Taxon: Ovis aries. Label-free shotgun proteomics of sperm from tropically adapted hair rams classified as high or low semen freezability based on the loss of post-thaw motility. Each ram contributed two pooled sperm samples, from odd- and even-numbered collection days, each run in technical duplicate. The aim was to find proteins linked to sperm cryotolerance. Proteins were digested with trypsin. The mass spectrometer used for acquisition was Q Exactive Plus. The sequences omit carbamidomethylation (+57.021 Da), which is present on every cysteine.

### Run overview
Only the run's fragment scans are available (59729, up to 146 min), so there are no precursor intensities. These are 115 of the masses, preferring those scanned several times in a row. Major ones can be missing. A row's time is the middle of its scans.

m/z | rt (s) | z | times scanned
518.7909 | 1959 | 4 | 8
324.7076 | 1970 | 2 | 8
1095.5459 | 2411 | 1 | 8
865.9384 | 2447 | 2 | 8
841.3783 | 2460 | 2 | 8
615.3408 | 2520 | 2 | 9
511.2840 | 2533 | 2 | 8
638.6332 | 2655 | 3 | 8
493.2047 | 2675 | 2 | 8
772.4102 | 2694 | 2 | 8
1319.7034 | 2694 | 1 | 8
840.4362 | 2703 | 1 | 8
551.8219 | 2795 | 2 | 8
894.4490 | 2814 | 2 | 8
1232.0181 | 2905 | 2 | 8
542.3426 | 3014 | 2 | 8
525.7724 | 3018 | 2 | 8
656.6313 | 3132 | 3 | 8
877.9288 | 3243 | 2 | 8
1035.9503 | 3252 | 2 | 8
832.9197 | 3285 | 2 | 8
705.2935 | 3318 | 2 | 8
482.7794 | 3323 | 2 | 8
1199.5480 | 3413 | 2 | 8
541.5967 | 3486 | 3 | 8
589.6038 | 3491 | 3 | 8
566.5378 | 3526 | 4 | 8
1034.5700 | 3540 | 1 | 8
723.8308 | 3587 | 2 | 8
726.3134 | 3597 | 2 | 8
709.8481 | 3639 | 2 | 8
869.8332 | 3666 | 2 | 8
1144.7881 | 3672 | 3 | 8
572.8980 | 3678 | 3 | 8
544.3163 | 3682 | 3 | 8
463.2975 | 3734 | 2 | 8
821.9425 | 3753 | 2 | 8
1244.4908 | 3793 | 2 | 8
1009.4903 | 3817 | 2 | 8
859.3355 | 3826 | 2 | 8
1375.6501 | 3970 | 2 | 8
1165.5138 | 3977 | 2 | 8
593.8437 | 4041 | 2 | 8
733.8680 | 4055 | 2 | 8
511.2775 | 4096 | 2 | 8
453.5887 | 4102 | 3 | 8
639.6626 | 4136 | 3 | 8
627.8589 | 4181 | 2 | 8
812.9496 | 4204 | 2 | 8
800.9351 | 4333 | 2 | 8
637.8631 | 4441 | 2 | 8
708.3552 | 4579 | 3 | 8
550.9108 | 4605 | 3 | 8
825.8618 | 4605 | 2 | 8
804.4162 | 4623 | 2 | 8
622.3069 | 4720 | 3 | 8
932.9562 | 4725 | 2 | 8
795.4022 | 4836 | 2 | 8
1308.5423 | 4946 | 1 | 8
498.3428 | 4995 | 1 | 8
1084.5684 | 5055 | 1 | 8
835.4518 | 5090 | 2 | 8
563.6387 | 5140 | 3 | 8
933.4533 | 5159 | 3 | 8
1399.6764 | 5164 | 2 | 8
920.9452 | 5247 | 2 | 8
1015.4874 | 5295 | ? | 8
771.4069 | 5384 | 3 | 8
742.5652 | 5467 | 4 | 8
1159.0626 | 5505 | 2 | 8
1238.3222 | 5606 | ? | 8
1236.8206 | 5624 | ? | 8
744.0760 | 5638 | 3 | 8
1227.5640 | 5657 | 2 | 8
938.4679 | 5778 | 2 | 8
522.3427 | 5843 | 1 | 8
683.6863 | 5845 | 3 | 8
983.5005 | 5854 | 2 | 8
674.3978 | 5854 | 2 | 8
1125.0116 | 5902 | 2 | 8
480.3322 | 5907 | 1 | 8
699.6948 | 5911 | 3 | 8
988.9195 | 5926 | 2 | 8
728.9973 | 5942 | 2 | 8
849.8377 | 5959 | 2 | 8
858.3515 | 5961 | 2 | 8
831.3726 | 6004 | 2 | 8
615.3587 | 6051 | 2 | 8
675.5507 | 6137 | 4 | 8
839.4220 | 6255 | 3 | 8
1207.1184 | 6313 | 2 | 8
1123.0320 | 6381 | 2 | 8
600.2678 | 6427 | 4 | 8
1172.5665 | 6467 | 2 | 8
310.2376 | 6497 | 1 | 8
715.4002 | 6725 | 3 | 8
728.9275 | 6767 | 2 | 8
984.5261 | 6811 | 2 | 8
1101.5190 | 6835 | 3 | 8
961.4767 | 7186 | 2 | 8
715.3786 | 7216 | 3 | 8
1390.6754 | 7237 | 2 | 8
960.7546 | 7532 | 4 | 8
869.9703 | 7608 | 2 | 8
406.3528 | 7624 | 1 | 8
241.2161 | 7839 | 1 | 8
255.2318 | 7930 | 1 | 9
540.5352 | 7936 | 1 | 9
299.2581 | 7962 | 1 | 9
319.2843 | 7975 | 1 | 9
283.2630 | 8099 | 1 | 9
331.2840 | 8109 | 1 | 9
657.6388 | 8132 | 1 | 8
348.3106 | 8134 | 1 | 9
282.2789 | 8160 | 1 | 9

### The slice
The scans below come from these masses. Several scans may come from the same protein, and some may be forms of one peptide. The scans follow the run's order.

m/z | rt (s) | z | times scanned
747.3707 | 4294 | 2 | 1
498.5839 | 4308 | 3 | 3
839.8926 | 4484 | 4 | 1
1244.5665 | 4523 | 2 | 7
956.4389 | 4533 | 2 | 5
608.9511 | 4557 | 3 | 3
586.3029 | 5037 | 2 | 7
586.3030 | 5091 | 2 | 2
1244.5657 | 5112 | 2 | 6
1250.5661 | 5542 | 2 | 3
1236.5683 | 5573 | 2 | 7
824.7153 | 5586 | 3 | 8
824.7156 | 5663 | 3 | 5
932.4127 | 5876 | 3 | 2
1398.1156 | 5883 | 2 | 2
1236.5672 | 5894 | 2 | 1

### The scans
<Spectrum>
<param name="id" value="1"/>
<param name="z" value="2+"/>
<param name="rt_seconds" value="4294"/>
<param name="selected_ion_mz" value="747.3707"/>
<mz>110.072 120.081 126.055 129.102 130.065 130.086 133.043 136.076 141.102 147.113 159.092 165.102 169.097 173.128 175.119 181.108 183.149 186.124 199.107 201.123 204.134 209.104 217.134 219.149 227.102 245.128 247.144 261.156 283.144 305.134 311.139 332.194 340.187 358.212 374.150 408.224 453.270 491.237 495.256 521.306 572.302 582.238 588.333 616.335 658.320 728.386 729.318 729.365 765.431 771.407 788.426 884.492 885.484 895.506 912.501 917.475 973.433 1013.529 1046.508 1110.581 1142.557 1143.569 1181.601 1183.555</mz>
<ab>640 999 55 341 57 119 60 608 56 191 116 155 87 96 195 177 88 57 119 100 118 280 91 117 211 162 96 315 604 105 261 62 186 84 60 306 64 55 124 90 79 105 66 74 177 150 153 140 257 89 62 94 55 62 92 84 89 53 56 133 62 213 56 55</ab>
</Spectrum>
Top hit: HANCVFPFIFGGK [0.99]
From: Binder of sperm 1 (rsvp14, B7VBV2)
Peak identities:
| m/z | ion |
|---|---|
| 110.072 | imm(H) |
| 120.081 | imm(F) |
| 129.102 | y1-H2O |
| 130.086 | y1-NH3 |
| 133.043 | imm(C(cam)) |
| 147.113 | y1 |
| 181.108 | a2 |
| 186.124 | y2-H2O |
| 204.134 | y2 |
| 209.104 | b2 |
| 261.156 | y3 |
| 305.134 | b3-H2O |
| 358.212 | int(PFI) |
| 374.150 | int(NCV) |
| 408.224 | y4 |
| 521.306 | y5 |
| 582.238 | b5 |
| 729.318 | b6 |
| 765.431 | y7 |
| 912.501 | y8 |
| 973.433 | b8 |

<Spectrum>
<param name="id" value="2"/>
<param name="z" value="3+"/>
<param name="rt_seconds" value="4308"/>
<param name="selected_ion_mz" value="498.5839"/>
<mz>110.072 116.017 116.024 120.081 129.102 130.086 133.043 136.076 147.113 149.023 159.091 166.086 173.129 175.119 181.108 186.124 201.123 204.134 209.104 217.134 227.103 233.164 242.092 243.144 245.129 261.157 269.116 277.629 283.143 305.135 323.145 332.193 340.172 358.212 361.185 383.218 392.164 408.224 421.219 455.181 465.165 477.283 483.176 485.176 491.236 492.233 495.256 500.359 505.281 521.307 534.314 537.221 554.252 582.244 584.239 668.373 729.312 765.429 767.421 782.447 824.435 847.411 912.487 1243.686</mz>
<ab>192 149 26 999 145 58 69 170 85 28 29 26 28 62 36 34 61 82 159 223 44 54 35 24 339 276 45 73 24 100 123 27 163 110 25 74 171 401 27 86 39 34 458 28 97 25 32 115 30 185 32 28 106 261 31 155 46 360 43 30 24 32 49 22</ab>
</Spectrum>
The same neutral mass as scan 1, in a different charge state and at about the same time. The peaks in common include scan 1's b5, b6, y1, y2, y3, y4, y5 and y7.
Top hit: HANCVFPFIFGGK [0.99]
From: Binder of sperm 1 (rsvp14, B7VBV2)
Peak identities:
| m/z | ion |
|---|---|
| 110.072 | imm(H) |
| 120.081 | imm(F) |
| 129.102 | y1-H2O |
| 130.086 | y1-NH3 |
| 133.043 | imm(C(cam)) |
| 147.113 | y1 |
| 181.108 | a2 |
| 186.124 | y2-H2O |
| 204.134 | y2 |
| 209.104 | b2 |
| 217.134 | int(FP-CO) |
| 242.092 | b4^2 |
| 243.144 | y3-H2O |
| 245.129 | int(FP) |
| 261.157 | y3 |
| 305.135 | b3-H2O |
| 323.145 | b3 |
| 358.212 | int(PFI) |
| 383.218 | y7^2 |
| 408.224 | y4 |
| 455.181 | a4 |
| 465.165 | b4-H2O |
| 483.176 | b4 |
| 505.281 | int(FPFI) |
| 521.307 | y5 |
| 554.252 | a5 |
| 582.244 | b5 |
| 668.373 | y6 |
| 729.312 | b6 |
| 765.429 | y7 |

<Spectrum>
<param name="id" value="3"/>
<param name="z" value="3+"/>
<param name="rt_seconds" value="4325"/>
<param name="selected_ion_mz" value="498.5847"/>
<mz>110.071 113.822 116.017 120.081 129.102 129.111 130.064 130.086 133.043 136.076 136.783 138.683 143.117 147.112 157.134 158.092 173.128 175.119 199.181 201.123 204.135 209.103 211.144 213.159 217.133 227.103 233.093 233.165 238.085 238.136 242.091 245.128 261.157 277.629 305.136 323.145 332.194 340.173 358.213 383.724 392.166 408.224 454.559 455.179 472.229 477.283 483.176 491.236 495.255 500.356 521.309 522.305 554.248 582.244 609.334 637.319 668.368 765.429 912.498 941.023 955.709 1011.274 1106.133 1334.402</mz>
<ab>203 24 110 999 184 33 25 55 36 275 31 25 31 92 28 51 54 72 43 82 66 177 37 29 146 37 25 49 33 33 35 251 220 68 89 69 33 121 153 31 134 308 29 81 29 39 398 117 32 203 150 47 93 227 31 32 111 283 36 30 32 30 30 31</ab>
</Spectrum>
Same precursor as scan 2 and at about the same time. Recurring here: scan 2's b5, y1, y2, y3, y4, y5, y6 and y7.
Top hit: HANCVFPFIFGGK [0.99]
From: Binder of sperm 1 (rsvp14, B7VBV2)
Peak identities:
| m/z | ion |
|---|---|
| 110.071 | imm(H) |
| 120.081 | imm(F) |
| 129.102 | y1-H2O |
| 130.086 | y1-NH3 |
| 133.043 | imm(C(cam)) |
| 147.112 | y1 |
| 204.135 | y2 |
| 209.103 | b2 |
| 217.133 | int(FP-CO) |
| 242.091 | b4^2 |
| 245.128 | int(FP) |
| 261.157 | y3 |
| 305.136 | b3-H2O |
| 323.145 | b3 |
| 358.213 | int(PFI) |
| 408.224 | y4 |
| 455.179 | a4 |
| 483.176 | b4 |
| 521.309 | y5 |
| 554.248 | a5 |
| 582.244 | b5 |
| 668.368 | y6 |
| 765.429 | y7 |
| 912.498 | y8 |

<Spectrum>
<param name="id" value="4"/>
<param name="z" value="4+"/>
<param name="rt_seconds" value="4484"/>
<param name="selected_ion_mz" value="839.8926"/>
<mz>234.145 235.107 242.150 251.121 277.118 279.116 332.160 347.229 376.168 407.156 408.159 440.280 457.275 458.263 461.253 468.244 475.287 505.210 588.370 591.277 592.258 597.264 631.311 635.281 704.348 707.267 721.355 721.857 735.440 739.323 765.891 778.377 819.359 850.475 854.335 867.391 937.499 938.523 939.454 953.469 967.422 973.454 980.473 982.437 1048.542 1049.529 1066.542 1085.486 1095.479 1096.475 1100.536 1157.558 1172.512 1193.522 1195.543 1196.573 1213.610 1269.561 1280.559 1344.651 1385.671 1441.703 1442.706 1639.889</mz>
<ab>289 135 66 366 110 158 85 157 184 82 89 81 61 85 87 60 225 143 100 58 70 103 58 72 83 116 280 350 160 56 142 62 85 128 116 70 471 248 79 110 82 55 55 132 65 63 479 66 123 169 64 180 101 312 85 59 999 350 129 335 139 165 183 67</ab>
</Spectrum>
Top hit: KHETCTKIGSIFGAWCSLSPNYDQDGAWK [0.90]
From: Binder of sperm 1 (rsvp14, B7VBV2)
Peak identities:
| m/z | ion |
|---|---|
| 407.156 | int(YDQ) |
| 461.253 | y4 |
| 468.244 | b12^3 |
| 597.264 | y10^2 |
| 704.348 | y6 |
| 721.355 | b13-H2O^2 |
| 721.857 | b13-NH3^2 |
| 739.323 | b6-H2O |
| 765.891 | b14^2 |
| 819.359 | y7 |
| 973.454 | b17-H2O^2 |
| 982.437 | y8 |
| 1096.475 | y9 |
| 1193.522 | y10 |
| 1280.559 | y11 |
| 1385.671 | b12-NH3 |
| 1442.706 | b13-NH3 |
Probably co-isolated: YAPMFESDFIQISK (2+), giving y2 234.145, b2 235.107, b3 332.160, y3 347.229, y4 475.287, y5 588.370, y6 735.440, y7 850.475, y8 937.499, y9 1066.542, y10 1213.610, y11 1344.651, y12 1441.703

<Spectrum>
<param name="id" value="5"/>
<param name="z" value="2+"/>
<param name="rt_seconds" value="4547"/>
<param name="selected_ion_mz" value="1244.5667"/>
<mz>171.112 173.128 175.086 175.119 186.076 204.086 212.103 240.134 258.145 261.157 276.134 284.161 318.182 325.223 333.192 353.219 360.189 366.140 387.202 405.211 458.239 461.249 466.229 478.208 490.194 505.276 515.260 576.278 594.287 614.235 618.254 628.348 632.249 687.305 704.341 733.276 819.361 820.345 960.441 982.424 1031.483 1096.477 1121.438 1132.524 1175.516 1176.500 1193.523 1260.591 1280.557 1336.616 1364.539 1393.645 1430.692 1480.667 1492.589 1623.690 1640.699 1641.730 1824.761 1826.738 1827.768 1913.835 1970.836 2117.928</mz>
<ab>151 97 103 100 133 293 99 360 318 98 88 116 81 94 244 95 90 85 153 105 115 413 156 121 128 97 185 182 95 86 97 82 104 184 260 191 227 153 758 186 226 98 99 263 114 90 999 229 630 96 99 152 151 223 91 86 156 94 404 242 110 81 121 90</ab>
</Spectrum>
Against scan 4, the neutral mass is about 868.42 Da lighter. The peaks in common include that scan's y4, y6, y7, y8, y9, y10 and y11.
Top hit: IGSIFGAW(ox)CSLSPNYDQDGAWK [0.75]
From: Binder of sperm 1 (rsvp14, B7VBV2), if the peptide is right
Peak identities:
| m/z | ion |
|---|---|
| 171.112 | b2 |
| 212.103 | int(PN) |
| 240.134 | b3-H2O |
| 258.145 | b3 |
| 276.134 | int(FGA) |
| 318.182 | int(IFG) |
| 333.192 | y2 |
| 353.219 | b4-H2O |
| 387.202 | y3-NH3 |
| 405.211 | int(GSIF) |
| 461.249 | y4 |
| 478.208 | int(FGAW(ox)) |
| 490.194 | int(PNYD) |
| 576.278 | y5 |
| 618.254 | int(PNYDQ) |
| 628.348 | b7-H2O |
| 687.305 | y6-NH3 |
| 704.341 | y6 |
| 733.276 | int(PNYDQD) |
| 819.361 | y7 |
| 982.424 | y8 |
| 1096.477 | y9 |
| 1175.516 | y10-H2O |
| 1176.500 | y10-NH3 |
| 1193.523 | y10 |
| 1280.557 | y11 |
| 1393.645 | y12 |
| 1480.667 | y13 |
| 1623.690 | y14-NH3 |
| 1640.699 | y14 |
| 1824.761 | y15-H2O |
| 1913.835 | y16 |
| 1970.836 | y17 |
| 2117.928 | y18 |

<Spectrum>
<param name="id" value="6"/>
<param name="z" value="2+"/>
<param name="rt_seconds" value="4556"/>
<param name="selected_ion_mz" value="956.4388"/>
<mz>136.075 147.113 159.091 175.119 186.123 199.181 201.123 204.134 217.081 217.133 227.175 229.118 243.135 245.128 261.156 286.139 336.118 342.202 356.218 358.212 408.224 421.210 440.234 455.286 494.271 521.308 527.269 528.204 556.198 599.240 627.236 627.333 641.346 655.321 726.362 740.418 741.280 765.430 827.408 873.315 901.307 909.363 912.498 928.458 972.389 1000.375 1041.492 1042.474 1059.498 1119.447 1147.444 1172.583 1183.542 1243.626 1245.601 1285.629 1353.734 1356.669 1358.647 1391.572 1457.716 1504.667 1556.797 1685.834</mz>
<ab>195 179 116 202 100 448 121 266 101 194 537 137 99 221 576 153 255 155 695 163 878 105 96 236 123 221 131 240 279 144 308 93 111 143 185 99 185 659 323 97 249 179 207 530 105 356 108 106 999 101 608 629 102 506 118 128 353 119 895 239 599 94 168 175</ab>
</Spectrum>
Compared with scan 3, the neutral mass is about 418.13 Da heavier. Recurring here: scan 3's y1, y2, y3, y4, y5, y7 and y8. Shifted by that mass: scan 3's b2 to 627.236 (b6 here), b3 to 741.280 (b7 here), b4 to 901.307 (b8 here), b5 to 1000.375 (b9 here).
Top hit: SESDHANCVFPFIFGGK [0.99]
From: Binder of sperm 1 (rsvp14, B7VBV2)
Peak identities:
| m/z | ion |
|---|---|
| 147.113 | y1 |
| 186.123 | y2-H2O |
| 204.134 | y2 |
| 217.081 | b2 |
| 261.156 | y3 |
| 358.212 | int(PFI) |
| 408.224 | y4 |
| 521.308 | y5 |
| 528.204 | a5 |
| 556.198 | b5 |
| 599.240 | a6 |
| 627.236 | b6 |
| 741.280 | b7 |
| 765.430 | y7 |
| 873.315 | a8 |
| 901.307 | b8 |
| 912.498 | y8 |
| 972.389 | a9 |
| 1000.375 | b9 |
| 1119.447 | a10 |
| 1147.444 | b10 |
| 1285.629 | y11 |
| 1356.669 | y12 |
| 1391.572 | b12 |

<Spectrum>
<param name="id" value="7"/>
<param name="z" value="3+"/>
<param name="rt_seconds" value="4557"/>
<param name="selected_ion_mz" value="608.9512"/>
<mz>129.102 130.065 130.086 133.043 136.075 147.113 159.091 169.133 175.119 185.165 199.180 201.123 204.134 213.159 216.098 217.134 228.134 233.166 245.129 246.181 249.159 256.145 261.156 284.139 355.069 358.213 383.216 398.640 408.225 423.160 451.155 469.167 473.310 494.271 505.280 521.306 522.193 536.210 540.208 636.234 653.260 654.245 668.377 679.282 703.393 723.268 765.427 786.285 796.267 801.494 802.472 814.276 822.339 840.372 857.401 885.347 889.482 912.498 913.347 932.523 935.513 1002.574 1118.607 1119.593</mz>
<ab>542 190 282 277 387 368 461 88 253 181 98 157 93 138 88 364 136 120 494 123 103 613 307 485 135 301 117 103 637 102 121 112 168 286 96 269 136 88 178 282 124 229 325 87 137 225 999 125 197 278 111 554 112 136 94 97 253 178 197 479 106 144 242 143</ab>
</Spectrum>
Compared with scan 6, the neutral mass is about 87.03 Da lighter. Recurring here: scan 6's y1, y2, y3, y4, y5, y7 and y8. Moved by the same mass: scan 6's b5 to 469.167 (b4 here), b6 to 540.208 (b5 here), b7 to 654.245 (b6 here), b8 to 814.276 (b7 here), b9 to 913.347 (b8 here).
Top hit: ESDHANCVFPFIFGGK [0.99]
From: Binder of sperm 1 (rsvp14, B7VBV2)
Peak identities:
| m/z | ion |
|---|---|
| 129.102 | y1-H2O |
| 130.086 | y1-NH3 |
| 133.043 | imm(C(cam)) |
| 147.113 | y1 |
| 204.134 | y2 |
| 261.156 | y3 |
| 358.213 | int(PFI) |
| 383.216 | y7^2 |
| 398.640 | b7-H2O^2 |
| 408.225 | y4 |
| 451.155 | b4-H2O |
| 469.167 | b4 |
| 505.280 | int(FPFI) |
| 521.306 | y5 |
| 522.193 | b5-H2O |
| 540.208 | b5 |
| 636.234 | b6-H2O |
| 654.245 | b6 |
| 668.377 | y6 |
| 765.427 | y7 |
| 786.285 | a7 |
| 796.267 | b7-H2O |
| 814.276 | b7 |
| 885.347 | a8 |
| 912.498 | y8 |
| 913.347 | b8 |

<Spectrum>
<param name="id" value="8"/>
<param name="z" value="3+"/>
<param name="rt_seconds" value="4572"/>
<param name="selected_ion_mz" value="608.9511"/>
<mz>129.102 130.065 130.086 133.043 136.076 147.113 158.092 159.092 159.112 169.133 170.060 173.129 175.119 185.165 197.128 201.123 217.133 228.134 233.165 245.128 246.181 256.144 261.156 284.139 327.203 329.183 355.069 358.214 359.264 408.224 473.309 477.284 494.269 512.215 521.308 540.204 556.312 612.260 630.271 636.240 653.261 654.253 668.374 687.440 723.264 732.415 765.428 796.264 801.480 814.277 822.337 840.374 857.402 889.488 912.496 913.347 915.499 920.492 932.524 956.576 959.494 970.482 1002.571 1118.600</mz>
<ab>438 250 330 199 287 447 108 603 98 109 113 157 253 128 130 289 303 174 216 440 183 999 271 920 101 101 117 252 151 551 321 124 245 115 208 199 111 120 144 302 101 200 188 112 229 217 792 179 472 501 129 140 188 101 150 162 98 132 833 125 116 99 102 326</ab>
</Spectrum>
Same precursor as scan 7 and at about the same time. Recurring here: scan 7's b8, y1, y3, y4, y5, y6, y7 and y8.
Top hit: ESDHANCVFPFIFGGK [0.99]
From: Binder of sperm 1 (rsvp14, B7VBV2)
Peak identities:
| m/z | ion |
|---|---|
| 129.102 | y1-H2O |
| 130.086 | y1-NH3 |
| 133.043 | imm(C(cam)) |
| 147.113 | y1 |
| 261.156 | y3 |
| 358.214 | int(PFI) |
| 408.224 | y4 |
| 521.308 | y5 |
| 540.204 | b5 |
| 636.240 | b6-H2O |
| 654.253 | b6 |
| 668.374 | y6 |
| 765.428 | y7 |
| 796.264 | b7-H2O |
| 814.277 | b7 |
| 912.496 | y8 |
| 913.347 | b8 |

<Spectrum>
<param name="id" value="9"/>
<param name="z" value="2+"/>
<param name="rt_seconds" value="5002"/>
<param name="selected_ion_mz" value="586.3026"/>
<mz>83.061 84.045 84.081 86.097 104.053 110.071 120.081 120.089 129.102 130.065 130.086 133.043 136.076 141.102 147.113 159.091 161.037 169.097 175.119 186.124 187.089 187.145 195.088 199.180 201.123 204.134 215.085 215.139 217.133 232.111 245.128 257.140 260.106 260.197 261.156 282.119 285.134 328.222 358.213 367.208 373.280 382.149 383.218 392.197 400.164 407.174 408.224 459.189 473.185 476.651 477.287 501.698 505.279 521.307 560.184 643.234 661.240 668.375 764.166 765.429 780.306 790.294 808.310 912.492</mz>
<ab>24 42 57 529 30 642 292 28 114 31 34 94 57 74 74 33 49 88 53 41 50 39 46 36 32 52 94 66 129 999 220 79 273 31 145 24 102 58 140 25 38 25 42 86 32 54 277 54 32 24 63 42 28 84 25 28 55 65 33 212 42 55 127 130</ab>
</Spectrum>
Relative to scan 1, this peptide measures about 322.14 Da lighter. Shared peaks include that scan's y1, y2, y3, y4, y5, y7 and y8. Moved by the same mass: that scan's b5 to 260.106 (b2 here), b6 to 407.174 (b3 here).
Top hit: CVFPFIFGGK [0.99]
From: Binder of sperm 1 (rsvp14, B7VBV2)
Peak identities:
| m/z | ion |
|---|---|
| 84.081 | imm(K-NH3) |
| 86.097 | imm(L/I) |
| 120.081 | imm(F) |
| 129.102 | y1-H2O |
| 130.086 | y1-NH3 |
| 133.043 | a1 |
| 147.113 | y1 |
| 186.124 | y2-H2O |
| 204.134 | y2 |
| 217.133 | int(FP-CO) |
| 232.111 | a2 |
| 245.128 | int(FP) |
| 260.106 | b2 |
| 261.156 | y3 |
| 358.213 | int(PFI) |
| 383.218 | y7^2 |
| 392.197 | int(FPF) |
| 407.174 | b3 |
| 408.224 | y4 |
| 505.279 | int(FPFI) |
| 521.307 | y5 |
| 668.375 | y6 |
| 765.429 | y7 |
| 912.492 | y8 |

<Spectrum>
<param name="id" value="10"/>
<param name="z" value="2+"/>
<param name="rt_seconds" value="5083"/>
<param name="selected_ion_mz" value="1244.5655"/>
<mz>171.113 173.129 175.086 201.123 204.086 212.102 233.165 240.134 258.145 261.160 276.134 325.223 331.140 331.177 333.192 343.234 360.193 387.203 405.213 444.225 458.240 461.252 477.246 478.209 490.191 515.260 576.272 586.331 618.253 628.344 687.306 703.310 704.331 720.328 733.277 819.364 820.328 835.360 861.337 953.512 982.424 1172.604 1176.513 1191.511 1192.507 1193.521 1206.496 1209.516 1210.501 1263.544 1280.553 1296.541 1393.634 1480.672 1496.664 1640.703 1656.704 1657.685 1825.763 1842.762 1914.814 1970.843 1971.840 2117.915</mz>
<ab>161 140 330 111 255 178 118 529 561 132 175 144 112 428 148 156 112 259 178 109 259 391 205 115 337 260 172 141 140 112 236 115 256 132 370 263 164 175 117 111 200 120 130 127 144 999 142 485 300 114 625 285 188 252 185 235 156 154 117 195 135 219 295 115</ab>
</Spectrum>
Compared with scan 4, this peptide measures about 868.42 Da lighter. The peaks in common include scan 4's y4, y6, y7, y8, y10 and y11.
Top hit: IGSIFGAW(ox)CSLSPNYDQDGAWK [0.75]
From: Binder of sperm 1 (rsvp14, B7VBV2), if the peptide is right
Peak identities:
| m/z | ion |
|---|---|
| 171.113 | b2 |
| 173.129 | int(SI-CO) |
| 201.123 | int(SI) |
| 212.102 | int(PN) |
| 233.165 | int(IF-CO) |
| 240.134 | b3-H2O |
| 258.145 | b3 |
| 261.160 | int(IF) |
| 276.134 | int(FGA) |
| 331.140 | int(GAW(ox)) |
| 333.192 | y2 |
| 387.203 | y3-NH3 |
| 405.213 | int(GSIF) |
| 444.225 | y4-NH3 |
| 461.252 | y4 |
| 478.209 | int(FGAW(ox)) |
| 490.191 | int(PNYD) |
| 576.272 | y5 |
| 618.253 | int(PNYDQ) |
| 628.344 | b7-H2O |
| 687.306 | y6-NH3 |
| 704.331 | y6 |
| 733.277 | int(PNYDQD) |
| 819.364 | y7 |
| 982.424 | y8 |
| 1193.521 | y10 |
| 1263.544 | y11-NH3 |
| 1280.553 | y11 |
| 1393.634 | y12 |
| 1480.672 | y13 |
| 1640.703 | y14 |
| 1825.763 | y15-NH3 |
| 1842.762 | y15 |
| 1970.843 | y17 |
| 1971.840 | y17+i |
| 2117.915 | y18 |

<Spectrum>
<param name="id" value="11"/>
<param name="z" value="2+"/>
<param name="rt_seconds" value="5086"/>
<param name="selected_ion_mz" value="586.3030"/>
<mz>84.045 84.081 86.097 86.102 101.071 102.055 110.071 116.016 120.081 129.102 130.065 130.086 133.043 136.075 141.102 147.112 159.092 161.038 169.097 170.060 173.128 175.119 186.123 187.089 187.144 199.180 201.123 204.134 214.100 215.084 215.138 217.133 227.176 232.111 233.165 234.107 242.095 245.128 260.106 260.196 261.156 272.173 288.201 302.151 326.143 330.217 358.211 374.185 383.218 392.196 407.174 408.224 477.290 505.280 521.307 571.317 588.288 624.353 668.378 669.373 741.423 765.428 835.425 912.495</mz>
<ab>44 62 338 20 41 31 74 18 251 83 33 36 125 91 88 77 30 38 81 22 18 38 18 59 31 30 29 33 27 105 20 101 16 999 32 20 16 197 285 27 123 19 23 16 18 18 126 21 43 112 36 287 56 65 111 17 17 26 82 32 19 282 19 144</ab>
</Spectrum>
Same precursor as scan 9. The peaks in common include that scan's y2, y3, y4, y5, y6, y7, y7^2 and y8.
Top hit: CVFPFIFGGK [0.99]
From: Binder of sperm 1 (rsvp14, B7VBV2)
Peak identities:
| m/z | ion |
|---|---|
| 84.081 | imm(K-NH3) |
| 86.097 | imm(L/I) |
| 120.081 | imm(F) |
| 129.102 | y1-H2O |
| 130.086 | y1-NH3 |
| 133.043 | a1 |
| 147.112 | y1 |
| 186.123 | y2-H2O |
| 204.134 | y2 |
| 217.133 | int(FP-CO) |
| 232.111 | a2 |
| 242.095 | b2-H2O |
| 245.128 | int(FP) |
| 260.106 | b2 |
| 261.156 | y3 |
| 358.211 | int(PFI) |
| 383.218 | y7^2 |
| 392.196 | int(FPF) |
| 407.174 | b3 |
| 408.224 | y4 |
| 505.280 | int(FPFI) |
| 521.307 | y5 |
| 668.378 | y6 |
| 765.428 | y7 |
| 912.495 | y8 |

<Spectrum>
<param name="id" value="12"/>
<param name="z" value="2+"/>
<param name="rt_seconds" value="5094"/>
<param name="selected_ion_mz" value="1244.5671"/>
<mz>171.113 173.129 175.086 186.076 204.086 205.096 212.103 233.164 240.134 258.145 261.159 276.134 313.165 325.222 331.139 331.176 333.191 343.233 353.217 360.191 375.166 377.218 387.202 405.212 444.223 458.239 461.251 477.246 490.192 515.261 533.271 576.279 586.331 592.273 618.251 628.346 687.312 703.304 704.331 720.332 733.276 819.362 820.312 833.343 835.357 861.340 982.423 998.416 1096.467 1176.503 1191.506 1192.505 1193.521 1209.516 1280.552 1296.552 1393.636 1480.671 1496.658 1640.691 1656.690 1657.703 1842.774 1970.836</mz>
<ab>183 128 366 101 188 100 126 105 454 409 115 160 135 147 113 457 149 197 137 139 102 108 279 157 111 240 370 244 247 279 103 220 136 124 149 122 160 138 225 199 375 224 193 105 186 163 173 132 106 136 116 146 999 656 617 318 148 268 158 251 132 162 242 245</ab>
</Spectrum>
Compared with scan 4, the neutral mass is about 868.42 Da lighter. Recurring here: that scan's y4, y7, y8, y9, y10 and y11.
Top hit: IGSIFGAW(ox)CSLSPNYDQDGAWK [0.75]
From: Binder of sperm 1 (rsvp14, B7VBV2), if the peptide is right
Peak identities:
| m/z | ion |
|---|---|
| 171.113 | b2 |
| 205.096 | int(FG) |
| 212.103 | int(PN) |
| 233.164 | int(IF-CO) |
| 240.134 | b3-H2O |
| 258.145 | b3 |
| 261.159 | int(IF) |
| 276.134 | int(FGA) |
| 331.139 | int(GAW(ox)) |
| 333.191 | y2 |
| 353.217 | b4-H2O |
| 375.166 | int(PNY) |
| 387.202 | y3-NH3 |
| 405.212 | int(GSIF) |
| 444.223 | y4-NH3 |
| 461.251 | y4 |
| 490.192 | int(PNYD) |
| 576.279 | y5 |
| 618.251 | int(PNYDQ) |
| 628.346 | b7-H2O |
| 687.312 | y6-NH3 |
| 704.331 | y6 |
| 733.276 | int(PNYDQD) |
| 819.362 | y7 |
| 982.423 | y8 |
| 1096.467 | y9 |
| 1176.503 | y10-NH3 |
| 1193.521 | y10 |
| 1280.552 | y11 |
| 1393.636 | y12 |
| 1480.671 | y13 |
| 1640.691 | y14 |
| 1842.774 | y15 |
| 1970.836 | y17 |

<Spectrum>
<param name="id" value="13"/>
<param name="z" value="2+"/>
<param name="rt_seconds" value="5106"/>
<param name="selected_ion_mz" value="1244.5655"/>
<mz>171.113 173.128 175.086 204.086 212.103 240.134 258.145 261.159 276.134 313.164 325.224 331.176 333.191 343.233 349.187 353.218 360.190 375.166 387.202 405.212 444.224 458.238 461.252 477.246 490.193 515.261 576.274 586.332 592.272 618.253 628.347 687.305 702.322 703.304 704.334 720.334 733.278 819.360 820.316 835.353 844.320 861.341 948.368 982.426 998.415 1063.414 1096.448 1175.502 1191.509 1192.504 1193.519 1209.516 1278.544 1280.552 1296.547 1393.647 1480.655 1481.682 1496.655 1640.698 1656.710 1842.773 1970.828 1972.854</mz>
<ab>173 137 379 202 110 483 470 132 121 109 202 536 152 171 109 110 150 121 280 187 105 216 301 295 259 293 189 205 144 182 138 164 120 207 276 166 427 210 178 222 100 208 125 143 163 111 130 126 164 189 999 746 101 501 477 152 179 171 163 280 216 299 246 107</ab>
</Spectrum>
Top hit: none found

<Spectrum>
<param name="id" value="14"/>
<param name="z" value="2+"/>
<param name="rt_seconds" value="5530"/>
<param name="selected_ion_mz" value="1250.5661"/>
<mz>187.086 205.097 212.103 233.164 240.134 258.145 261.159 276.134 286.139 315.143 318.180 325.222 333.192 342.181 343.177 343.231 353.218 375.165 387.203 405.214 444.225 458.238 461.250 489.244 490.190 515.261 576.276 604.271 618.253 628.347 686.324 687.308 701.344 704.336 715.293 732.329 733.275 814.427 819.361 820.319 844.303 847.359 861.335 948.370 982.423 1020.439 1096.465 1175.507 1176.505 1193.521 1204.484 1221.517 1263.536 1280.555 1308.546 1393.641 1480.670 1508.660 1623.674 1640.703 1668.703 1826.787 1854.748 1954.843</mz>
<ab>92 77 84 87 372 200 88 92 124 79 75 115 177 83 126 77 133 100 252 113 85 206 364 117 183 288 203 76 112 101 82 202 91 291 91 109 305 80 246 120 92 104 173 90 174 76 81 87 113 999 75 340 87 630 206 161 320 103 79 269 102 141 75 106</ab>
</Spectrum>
Top hit: no reliable match

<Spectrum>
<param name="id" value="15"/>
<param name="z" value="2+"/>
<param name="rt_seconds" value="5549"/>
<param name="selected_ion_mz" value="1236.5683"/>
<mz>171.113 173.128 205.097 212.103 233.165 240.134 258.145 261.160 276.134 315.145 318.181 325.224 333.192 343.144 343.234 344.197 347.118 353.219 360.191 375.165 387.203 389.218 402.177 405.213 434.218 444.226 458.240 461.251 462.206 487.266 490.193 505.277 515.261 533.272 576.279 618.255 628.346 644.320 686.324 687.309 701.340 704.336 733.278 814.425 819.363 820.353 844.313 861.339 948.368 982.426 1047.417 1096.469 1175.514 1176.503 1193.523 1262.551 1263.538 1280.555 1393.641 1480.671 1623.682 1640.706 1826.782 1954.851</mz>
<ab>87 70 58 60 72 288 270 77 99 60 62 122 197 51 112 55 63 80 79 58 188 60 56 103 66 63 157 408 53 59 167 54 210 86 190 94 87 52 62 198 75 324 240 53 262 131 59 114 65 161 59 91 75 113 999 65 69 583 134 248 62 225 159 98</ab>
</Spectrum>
Relative to scan 4, the neutral mass is about 884.42 Da lighter. Shared peaks include that scan's y4, y6, y7, y8, y9, y10 and y11.
Top hit: IGSIFGAWCSLSPNYDQDGAWK [0.99]
From: Binder of sperm 1 (rsvp14, B7VBV2)
Peak identities:
| m/z | ion |
|---|---|
| 171.113 | b2 |
| 205.097 | int(FG) |
| 212.103 | int(PN) |
| 233.165 | int(IF-CO) |
| 240.134 | b3-H2O |
| 258.145 | b3 |
| 261.160 | int(IF) |
| 276.134 | int(FGA) |
| 315.145 | int(GAW) |
| 318.181 | int(IFG) |
| 333.192 | y2 |
| 347.118 | int(WC) |
| 353.219 | b4-H2O |
| 375.165 | int(PNY) |
| 387.203 | y3-NH3 |
| 389.218 | int(IFGA) |
| 405.213 | int(GSIF) |
| 444.226 | y4-NH3 |
| 461.251 | y4 |
| 490.193 | int(PNYD) |
| 576.279 | y5 |
| 618.255 | int(PNYDQ) |
| 628.346 | b7-H2O |
| 686.324 | y6-H2O |
| 687.309 | y6-NH3 |
| 704.336 | y6 |
| 733.278 | int(PNYDQD) |
| 814.425 | b8-H2O |
| 819.363 | y7 |
| 982.426 | y8 |
| 1096.469 | y9 |
| 1175.514 | y10-H2O |
| 1176.503 | y10-NH3 |
| 1193.523 | y10 |
| 1262.551 | y11-H2O |
| 1263.538 | y11-NH3 |
| 1280.555 | y11 |
| 1393.641 | y12 |
| 1480.671 | y13 |
| 1623.682 | y14-NH3 |
| 1640.706 | y14 |
| 1826.782 | y15 |
| 1954.851 | y17 |

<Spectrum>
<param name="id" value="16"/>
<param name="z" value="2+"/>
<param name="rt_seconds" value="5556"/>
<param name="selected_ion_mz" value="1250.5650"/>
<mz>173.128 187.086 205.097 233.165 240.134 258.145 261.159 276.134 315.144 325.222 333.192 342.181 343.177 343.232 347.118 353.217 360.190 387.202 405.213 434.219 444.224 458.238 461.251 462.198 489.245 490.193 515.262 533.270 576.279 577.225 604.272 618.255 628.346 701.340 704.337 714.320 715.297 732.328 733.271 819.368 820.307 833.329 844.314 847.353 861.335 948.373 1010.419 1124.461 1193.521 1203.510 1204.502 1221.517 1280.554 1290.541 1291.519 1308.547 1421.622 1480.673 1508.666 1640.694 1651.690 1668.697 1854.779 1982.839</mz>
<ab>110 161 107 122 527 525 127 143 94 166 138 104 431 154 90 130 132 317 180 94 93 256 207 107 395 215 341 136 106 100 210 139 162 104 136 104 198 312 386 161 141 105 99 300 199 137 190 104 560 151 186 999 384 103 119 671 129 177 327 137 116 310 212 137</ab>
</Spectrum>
Top hit: none found

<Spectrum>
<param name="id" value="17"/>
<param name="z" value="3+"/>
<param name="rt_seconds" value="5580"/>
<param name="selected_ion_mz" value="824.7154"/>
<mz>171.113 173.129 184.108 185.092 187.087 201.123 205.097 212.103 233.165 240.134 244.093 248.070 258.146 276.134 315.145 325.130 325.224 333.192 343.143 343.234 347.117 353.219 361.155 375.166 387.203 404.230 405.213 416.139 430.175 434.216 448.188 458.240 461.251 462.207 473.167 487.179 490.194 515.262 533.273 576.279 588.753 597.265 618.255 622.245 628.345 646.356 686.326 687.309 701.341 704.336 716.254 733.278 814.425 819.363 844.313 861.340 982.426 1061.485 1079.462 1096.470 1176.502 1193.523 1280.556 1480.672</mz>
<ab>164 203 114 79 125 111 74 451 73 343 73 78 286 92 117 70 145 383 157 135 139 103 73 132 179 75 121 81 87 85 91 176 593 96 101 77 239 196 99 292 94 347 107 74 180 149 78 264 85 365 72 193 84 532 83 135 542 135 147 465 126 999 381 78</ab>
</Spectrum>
The same neutral mass as scan 15, in a different charge state. Shared peaks include that scan's y5, y6, y7, y8, y9, y10, y11 and y13.
Top hit: IGSIFGAWCSLSPNYDQDGAWK [0.99]
From: Binder of sperm 1 (rsvp14, B7VBV2)
Peak identities:
| m/z | ion |
|---|---|
| 171.113 | b2 |
| 173.129 | int(SI-CO) |
| 184.108 | int(PN-CO) |
| 185.092 | int(SP) |
| 201.123 | int(SI) |
| 205.097 | int(FG) |
| 212.103 | int(PN) |
| 240.134 | b3-H2O |
| 244.093 | int(DQ) |
| 248.070 | int(CS) |
| 258.146 | b3 |
| 276.134 | int(FGA) |
| 315.145 | int(GAW) |
| 333.192 | y2 |
| 343.143 | int(CSL-H2O) |
| 347.117 | int(WC) |
| 353.219 | b4-H2O |
| 361.155 | int(CSL) |
| 375.166 | int(PNY) |
| 387.203 | y3-NH3 |
| 404.230 | y3 |
| 405.213 | int(GSIF) |
| 416.139 | int(DQDG) |
| 430.175 | int(DGAW) |
| 448.188 | int(CSLS) |
| 461.251 | y4 |
| 490.194 | int(PNYD) |
| 576.279 | y5 |
| 588.753 | y10-NH3^2 |
| 597.265 | y10^2 |
| 618.255 | int(PNYDQ) |
| 628.345 | b7-H2O |
| 646.356 | b7 |
| 686.326 | y6-H2O |
| 687.309 | y6-NH3 |
| 704.336 | y6 |
| 733.278 | int(PNYDQD) |
| 814.425 | b8-H2O |
| 819.363 | y7 |
| 982.426 | y8 |
| 1061.485 | b10-H2O |
| 1096.470 | y9 |
| 1176.502 | y10-NH3 |
| 1193.523 | y10 |
| 1280.556 | y11 |
| 1480.672 | y13 |

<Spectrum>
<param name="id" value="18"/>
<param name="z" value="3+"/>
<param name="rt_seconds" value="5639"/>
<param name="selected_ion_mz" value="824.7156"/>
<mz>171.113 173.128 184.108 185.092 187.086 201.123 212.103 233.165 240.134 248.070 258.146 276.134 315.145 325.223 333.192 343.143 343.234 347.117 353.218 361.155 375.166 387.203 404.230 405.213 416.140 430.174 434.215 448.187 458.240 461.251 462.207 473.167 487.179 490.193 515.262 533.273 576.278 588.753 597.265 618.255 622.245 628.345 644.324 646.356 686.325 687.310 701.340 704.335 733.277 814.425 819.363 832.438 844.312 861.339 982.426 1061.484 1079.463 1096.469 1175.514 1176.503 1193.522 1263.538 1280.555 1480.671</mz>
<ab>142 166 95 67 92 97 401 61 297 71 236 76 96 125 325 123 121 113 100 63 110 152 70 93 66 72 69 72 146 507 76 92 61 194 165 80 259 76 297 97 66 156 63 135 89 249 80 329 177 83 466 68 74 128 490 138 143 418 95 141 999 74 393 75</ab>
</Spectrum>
Same precursor as scan 17. The peaks in common include scan 17's y6, y7, y8, y9, y10, y10^2, y11 and y13.
Top hit: IGSIFGAWCSLSPNYDQDGAWK [0.99]
From: Binder of sperm 1 (rsvp14, B7VBV2)
Peak identities:
| m/z | ion |
|---|---|
| 171.113 | b2 |
| 173.128 | int(SI-CO) |
| 184.108 | int(PN-CO) |
| 185.092 | int(SP) |
| 201.123 | int(SI) |
| 212.103 | int(PN) |
| 240.134 | b3-H2O |
| 248.070 | int(CS) |
| 258.146 | b3 |
| 276.134 | int(FGA) |
| 315.145 | int(GAW) |
| 333.192 | y2 |
| 343.143 | int(CSL-H2O) |
| 347.117 | int(WC) |
| 353.218 | b4-H2O |
| 361.155 | int(CSL) |
| 375.166 | int(PNY) |
| 387.203 | y3-NH3 |
| 404.230 | y3 |
| 405.213 | int(GSIF) |
| 416.140 | int(DQDG) |
| 430.174 | int(DGAW) |
| 448.187 | int(CSLS) |
| 461.251 | y4 |
| 490.193 | int(PNYD) |
| 576.278 | y5 |
| 588.753 | y10-NH3^2 |
| 597.265 | y10^2 |
| 618.255 | int(PNYDQ) |
| 628.345 | b7-H2O |
| 646.356 | b7 |
| 686.325 | y6-H2O |
| 687.310 | y6-NH3 |
| 704.335 | y6 |
| 733.277 | int(PNYDQD) |
| 814.425 | b8-H2O |
| 819.363 | y7 |
| 832.438 | b8 |
| 982.426 | y8 |
| 1061.484 | b10-H2O |
| 1096.469 | y9 |
| 1175.514 | y10-H2O |
| 1176.503 | y10-NH3 |
| 1193.522 | y10 |
| 1263.538 | y11-NH3 |
| 1280.555 | y11 |
| 1480.671 | y13 |

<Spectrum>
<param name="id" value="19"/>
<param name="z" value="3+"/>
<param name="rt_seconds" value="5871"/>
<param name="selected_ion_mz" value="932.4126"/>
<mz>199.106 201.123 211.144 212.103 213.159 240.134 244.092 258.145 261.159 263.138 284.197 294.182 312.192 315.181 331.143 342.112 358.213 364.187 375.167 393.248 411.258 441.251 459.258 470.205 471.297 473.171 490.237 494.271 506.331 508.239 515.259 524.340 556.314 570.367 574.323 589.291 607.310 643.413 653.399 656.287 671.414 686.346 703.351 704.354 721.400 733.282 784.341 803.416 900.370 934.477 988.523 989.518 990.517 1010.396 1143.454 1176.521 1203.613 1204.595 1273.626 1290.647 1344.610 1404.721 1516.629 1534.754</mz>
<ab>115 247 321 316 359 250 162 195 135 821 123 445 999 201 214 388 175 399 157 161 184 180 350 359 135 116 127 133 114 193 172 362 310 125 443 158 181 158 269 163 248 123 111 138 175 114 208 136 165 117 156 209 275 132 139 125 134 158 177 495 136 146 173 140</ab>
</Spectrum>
Against scan 18, this peptide measures about 323.09 Da heavier. Shared peaks include that scan's b3. Shifted by that mass: that scan's y2 to 656.287 (y4 here), y4 to 784.341 (y6 here), y10 to 1516.629 (y12 here).
Top hit: IGSIFGAWCSLSPNYDQDGAWKYC [0.90]
From: Binder of sperm 1 (rsvp14, B7VBV2)
Peak identities:
| m/z | ion |
|---|---|
| 240.134 | b3-H2O |
| 258.145 | b3 |
| 342.112 | y2 |
| 470.205 | y3 |
| 656.287 | y4 |
| 784.341 | y6 |
| 1010.396 | y8-NH3 |
| 1516.629 | y12 |

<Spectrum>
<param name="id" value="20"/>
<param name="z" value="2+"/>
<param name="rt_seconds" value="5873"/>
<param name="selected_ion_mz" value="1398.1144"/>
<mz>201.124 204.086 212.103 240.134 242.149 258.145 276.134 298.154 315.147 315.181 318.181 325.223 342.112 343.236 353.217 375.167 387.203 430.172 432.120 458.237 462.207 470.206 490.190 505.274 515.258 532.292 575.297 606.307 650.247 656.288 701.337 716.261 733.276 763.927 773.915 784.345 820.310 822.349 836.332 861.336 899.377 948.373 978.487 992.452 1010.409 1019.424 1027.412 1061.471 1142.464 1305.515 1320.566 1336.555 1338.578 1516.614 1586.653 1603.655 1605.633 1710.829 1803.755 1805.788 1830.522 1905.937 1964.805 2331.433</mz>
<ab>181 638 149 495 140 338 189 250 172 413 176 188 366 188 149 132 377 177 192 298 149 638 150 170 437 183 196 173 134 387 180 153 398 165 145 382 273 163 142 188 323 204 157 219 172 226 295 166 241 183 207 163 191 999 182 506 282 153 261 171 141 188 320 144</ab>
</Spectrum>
Same neutral mass as scan 19, in a different charge state and at about the same time. The peaks in common include scan 19's b3, y2, y3, y4, y6 and y12.
Top hit: IGSIFGAWCSLSPNYDQDGAWKYC [0.99]
From: Binder of sperm 1 (rsvp14, B7VBV2)
Peak identities:
| m/z | ion |
|---|---|
| 240.134 | b3-H2O |
| 258.145 | b3 |
| 276.134 | int(FGA) |
| 315.147 | int(GAW) |
| 318.181 | int(IFG) |
| 342.112 | y2 |
| 353.217 | b4-H2O |
| 375.167 | int(PNY) |
| 430.172 | int(DGAW) |
| 470.206 | y3 |
| 490.190 | int(PNYD) |
| 656.288 | y4 |
| 733.276 | int(PNYDQD) |
| 784.345 | y6 |
| 899.377 | y7 |
| 992.452 | b9 |
| 1010.409 | y8-NH3 |
| 1027.412 | y8 |
| 1061.471 | b10-H2O |
| 1142.464 | y9 |
| 1305.515 | y10 |
| 1516.614 | y12 |
| 1586.653 | y13-NH3 |
| 1603.655 | y13 |
| 1803.755 | y15 |

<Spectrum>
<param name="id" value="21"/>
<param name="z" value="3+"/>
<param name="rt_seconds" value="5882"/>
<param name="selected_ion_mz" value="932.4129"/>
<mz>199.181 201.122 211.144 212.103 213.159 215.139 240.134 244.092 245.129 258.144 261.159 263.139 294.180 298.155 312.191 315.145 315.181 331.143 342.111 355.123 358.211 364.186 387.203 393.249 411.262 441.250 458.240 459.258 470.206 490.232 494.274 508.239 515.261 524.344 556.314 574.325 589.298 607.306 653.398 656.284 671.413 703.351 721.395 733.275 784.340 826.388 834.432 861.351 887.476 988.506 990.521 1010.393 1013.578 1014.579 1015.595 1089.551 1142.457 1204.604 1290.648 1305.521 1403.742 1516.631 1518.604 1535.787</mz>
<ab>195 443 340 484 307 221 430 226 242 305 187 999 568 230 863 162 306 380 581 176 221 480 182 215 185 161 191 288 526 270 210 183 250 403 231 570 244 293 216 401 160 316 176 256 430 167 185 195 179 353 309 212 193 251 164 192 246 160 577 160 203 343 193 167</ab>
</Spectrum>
Same precursor as scan 19 and at about the same time. The peaks in common include scan 19's b3, y2, y3, y4, y6 and y12.
Top hit: IGSIFGAWCSLSPNYDQDGAWKYC [0.90]
From: Binder of sperm 1 (rsvp14, B7VBV2)
Peak identities:
| m/z | ion |
|---|---|
| 240.134 | b3-H2O |
| 258.144 | b3 |
| 342.111 | y2 |
| 470.206 | y3 |
| 656.284 | y4 |
| 784.340 | y6 |
| 1010.393 | y8-NH3 |
| 1142.457 | y9 |
| 1305.521 | y10 |
| 1516.631 | y12 |

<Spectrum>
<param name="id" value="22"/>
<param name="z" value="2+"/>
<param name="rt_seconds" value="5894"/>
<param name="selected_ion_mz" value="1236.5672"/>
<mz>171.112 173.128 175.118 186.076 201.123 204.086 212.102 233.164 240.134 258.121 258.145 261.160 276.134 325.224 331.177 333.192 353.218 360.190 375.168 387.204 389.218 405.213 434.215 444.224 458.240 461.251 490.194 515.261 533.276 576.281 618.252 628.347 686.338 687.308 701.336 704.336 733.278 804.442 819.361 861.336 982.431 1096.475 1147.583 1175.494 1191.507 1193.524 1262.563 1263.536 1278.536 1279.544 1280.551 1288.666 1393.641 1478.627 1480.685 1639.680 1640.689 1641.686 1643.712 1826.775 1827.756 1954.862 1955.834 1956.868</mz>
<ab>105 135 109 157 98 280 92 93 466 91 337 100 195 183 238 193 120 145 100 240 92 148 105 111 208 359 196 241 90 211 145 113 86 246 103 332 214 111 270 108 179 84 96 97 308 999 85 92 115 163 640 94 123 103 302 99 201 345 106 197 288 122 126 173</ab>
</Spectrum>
The same precursor as scan 15, but 6 min later. Recurring here: scan 15's y9, y10, y11, y12, y13, y14, y15 and y17.
Top hit: IGSIFGAWCSLSPNYDQDGAWK [0.99]
From: Binder of sperm 1 (rsvp14, B7VBV2)
Peak identities:
| m/z | ion |
|---|---|
| 171.112 | b2 |
| 173.128 | int(SI-CO) |
| 201.123 | int(SI) |
| 212.102 | int(PN) |
| 233.164 | int(IF-CO) |
| 240.134 | b3-H2O |
| 258.145 | b3 |
| 261.160 | int(IF) |
| 276.134 | int(FGA) |
| 333.192 | y2 |
| 353.218 | b4-H2O |
| 375.168 | int(PNY) |
| 387.204 | y3-NH3 |
| 389.218 | int(IFGA) |
| 405.213 | int(GSIF) |
| 444.224 | y4-NH3 |
| 461.251 | y4 |
| 490.194 | int(PNYD) |
| 576.281 | y5 |
| 618.252 | int(PNYDQ) |
| 628.347 | b7-H2O |
| 686.338 | y6-H2O |
| 687.308 | y6-NH3 |
| 704.336 | y6 |
| 733.278 | int(PNYDQD) |
| 819.361 | y7 |
| 982.431 | y8 |
| 1096.475 | y9 |
| 1175.494 | y10-H2O |
| 1193.524 | y10 |
| 1262.563 | y11-H2O |
| 1263.536 | y11-NH3 |
| 1280.551 | y11 |
| 1393.641 | y12 |
| 1480.685 | y13 |
| 1640.689 | y14 |
| 1641.686 | y14+i |
| 1826.775 | y15 |
| 1954.862 | y17 |

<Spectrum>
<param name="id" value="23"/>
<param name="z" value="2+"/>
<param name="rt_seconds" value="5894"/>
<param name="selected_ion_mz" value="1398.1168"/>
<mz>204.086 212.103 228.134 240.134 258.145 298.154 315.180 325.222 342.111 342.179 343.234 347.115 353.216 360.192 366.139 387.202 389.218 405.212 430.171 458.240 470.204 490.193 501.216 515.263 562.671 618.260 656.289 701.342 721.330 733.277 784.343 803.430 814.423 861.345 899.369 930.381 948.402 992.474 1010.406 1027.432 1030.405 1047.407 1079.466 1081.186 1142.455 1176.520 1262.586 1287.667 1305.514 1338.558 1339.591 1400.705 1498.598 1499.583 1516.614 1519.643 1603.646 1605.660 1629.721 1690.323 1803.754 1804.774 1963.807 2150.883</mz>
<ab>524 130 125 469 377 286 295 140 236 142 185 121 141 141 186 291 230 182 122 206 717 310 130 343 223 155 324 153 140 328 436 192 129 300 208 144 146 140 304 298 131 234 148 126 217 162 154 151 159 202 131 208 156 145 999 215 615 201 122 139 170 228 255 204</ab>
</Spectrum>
Same neutral mass as scan 21, at another charge and at about the same time. Shared peaks include that scan's b3, y2, y3, y4, y6, y9, y10 and y12.
Top hit: IGSIFGAWCSLSPNYDQDGAWKYC [0.99]
From: Binder of sperm 1 (rsvp14, B7VBV2)
Peak identities:
| m/z | ion |
|---|---|
| 212.103 | int(PN) |
| 240.134 | b3-H2O |
| 258.145 | b3 |
| 315.180 | int(WK) |
| 342.111 | y2 |
| 347.115 | int(WC) |
| 353.216 | b4-H2O |
| 389.218 | int(IFGA) |
| 405.212 | int(GSIF) |
| 430.171 | int(DGAW) |
| 470.204 | y3 |
| 490.193 | int(PNYD) |
| 656.289 | y4 |
| 733.277 | int(PNYDQD) |
| 784.343 | y6 |
| 814.423 | b8-H2O |
| 899.369 | y7 |
| 992.474 | b9 |
| 1010.406 | y8-NH3 |
| 1027.432 | y8 |
| 1142.455 | y9 |
| 1305.514 | y10 |
| 1498.598 | y12-H2O |
| 1499.583 | y12-NH3 |
| 1516.614 | y12 |
| 1603.646 | y13 |
| 1803.754 | y15 |
| 1963.807 | y16 |

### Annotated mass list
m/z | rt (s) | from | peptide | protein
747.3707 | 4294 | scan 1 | HANCVFPFIFGGK | rsvp14
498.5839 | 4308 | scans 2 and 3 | HANCVFPFIFGGK | rsvp14
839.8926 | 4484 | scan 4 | KHETCTKIGSIFGAWCSLSPNYDQDGAWK | rsvp14
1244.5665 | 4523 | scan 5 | IGSIFGAW(ox)CSLSPNYDQDGAWK (uncertain) | rsvp14, if the peptide is right
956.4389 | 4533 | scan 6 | SESDHANCVFPFIFGGK | rsvp14
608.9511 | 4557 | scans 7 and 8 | ESDHANCVFPFIFGGK | rsvp14
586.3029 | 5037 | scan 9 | CVFPFIFGGK | rsvp14
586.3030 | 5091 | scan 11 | CVFPFIFGGK | rsvp14
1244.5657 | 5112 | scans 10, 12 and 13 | IGSIFGAW(ox)CSLSPNYDQDGAWK (uncertain) | rsvp14, if the peptide is right
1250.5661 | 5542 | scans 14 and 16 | unknown | -
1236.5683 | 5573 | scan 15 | IGSIFGAWCSLSPNYDQDGAWK | rsvp14
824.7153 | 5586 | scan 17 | IGSIFGAWCSLSPNYDQDGAWK | rsvp14
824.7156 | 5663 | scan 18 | IGSIFGAWCSLSPNYDQDGAWK | rsvp14
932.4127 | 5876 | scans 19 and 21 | IGSIFGAWCSLSPNYDQDGAWKYC | rsvp14
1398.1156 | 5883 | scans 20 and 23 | IGSIFGAWCSLSPNYDQDGAWKYC | rsvp14
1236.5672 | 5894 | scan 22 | IGSIFGAWCSLSPNYDQDGAWK | rsvp14

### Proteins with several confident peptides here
- Scans 1, 2, 3, 4, 6, 7, 8, 9, 11, 15, 17, 18, 19, 20, 21, 22 and 23: 7 peptides of Binder of sperm 1 (rsvp14, B7VBV2). These scans cover residues 82-129 of its 129 residues. Scans 5, 10 and 12 may belong here too.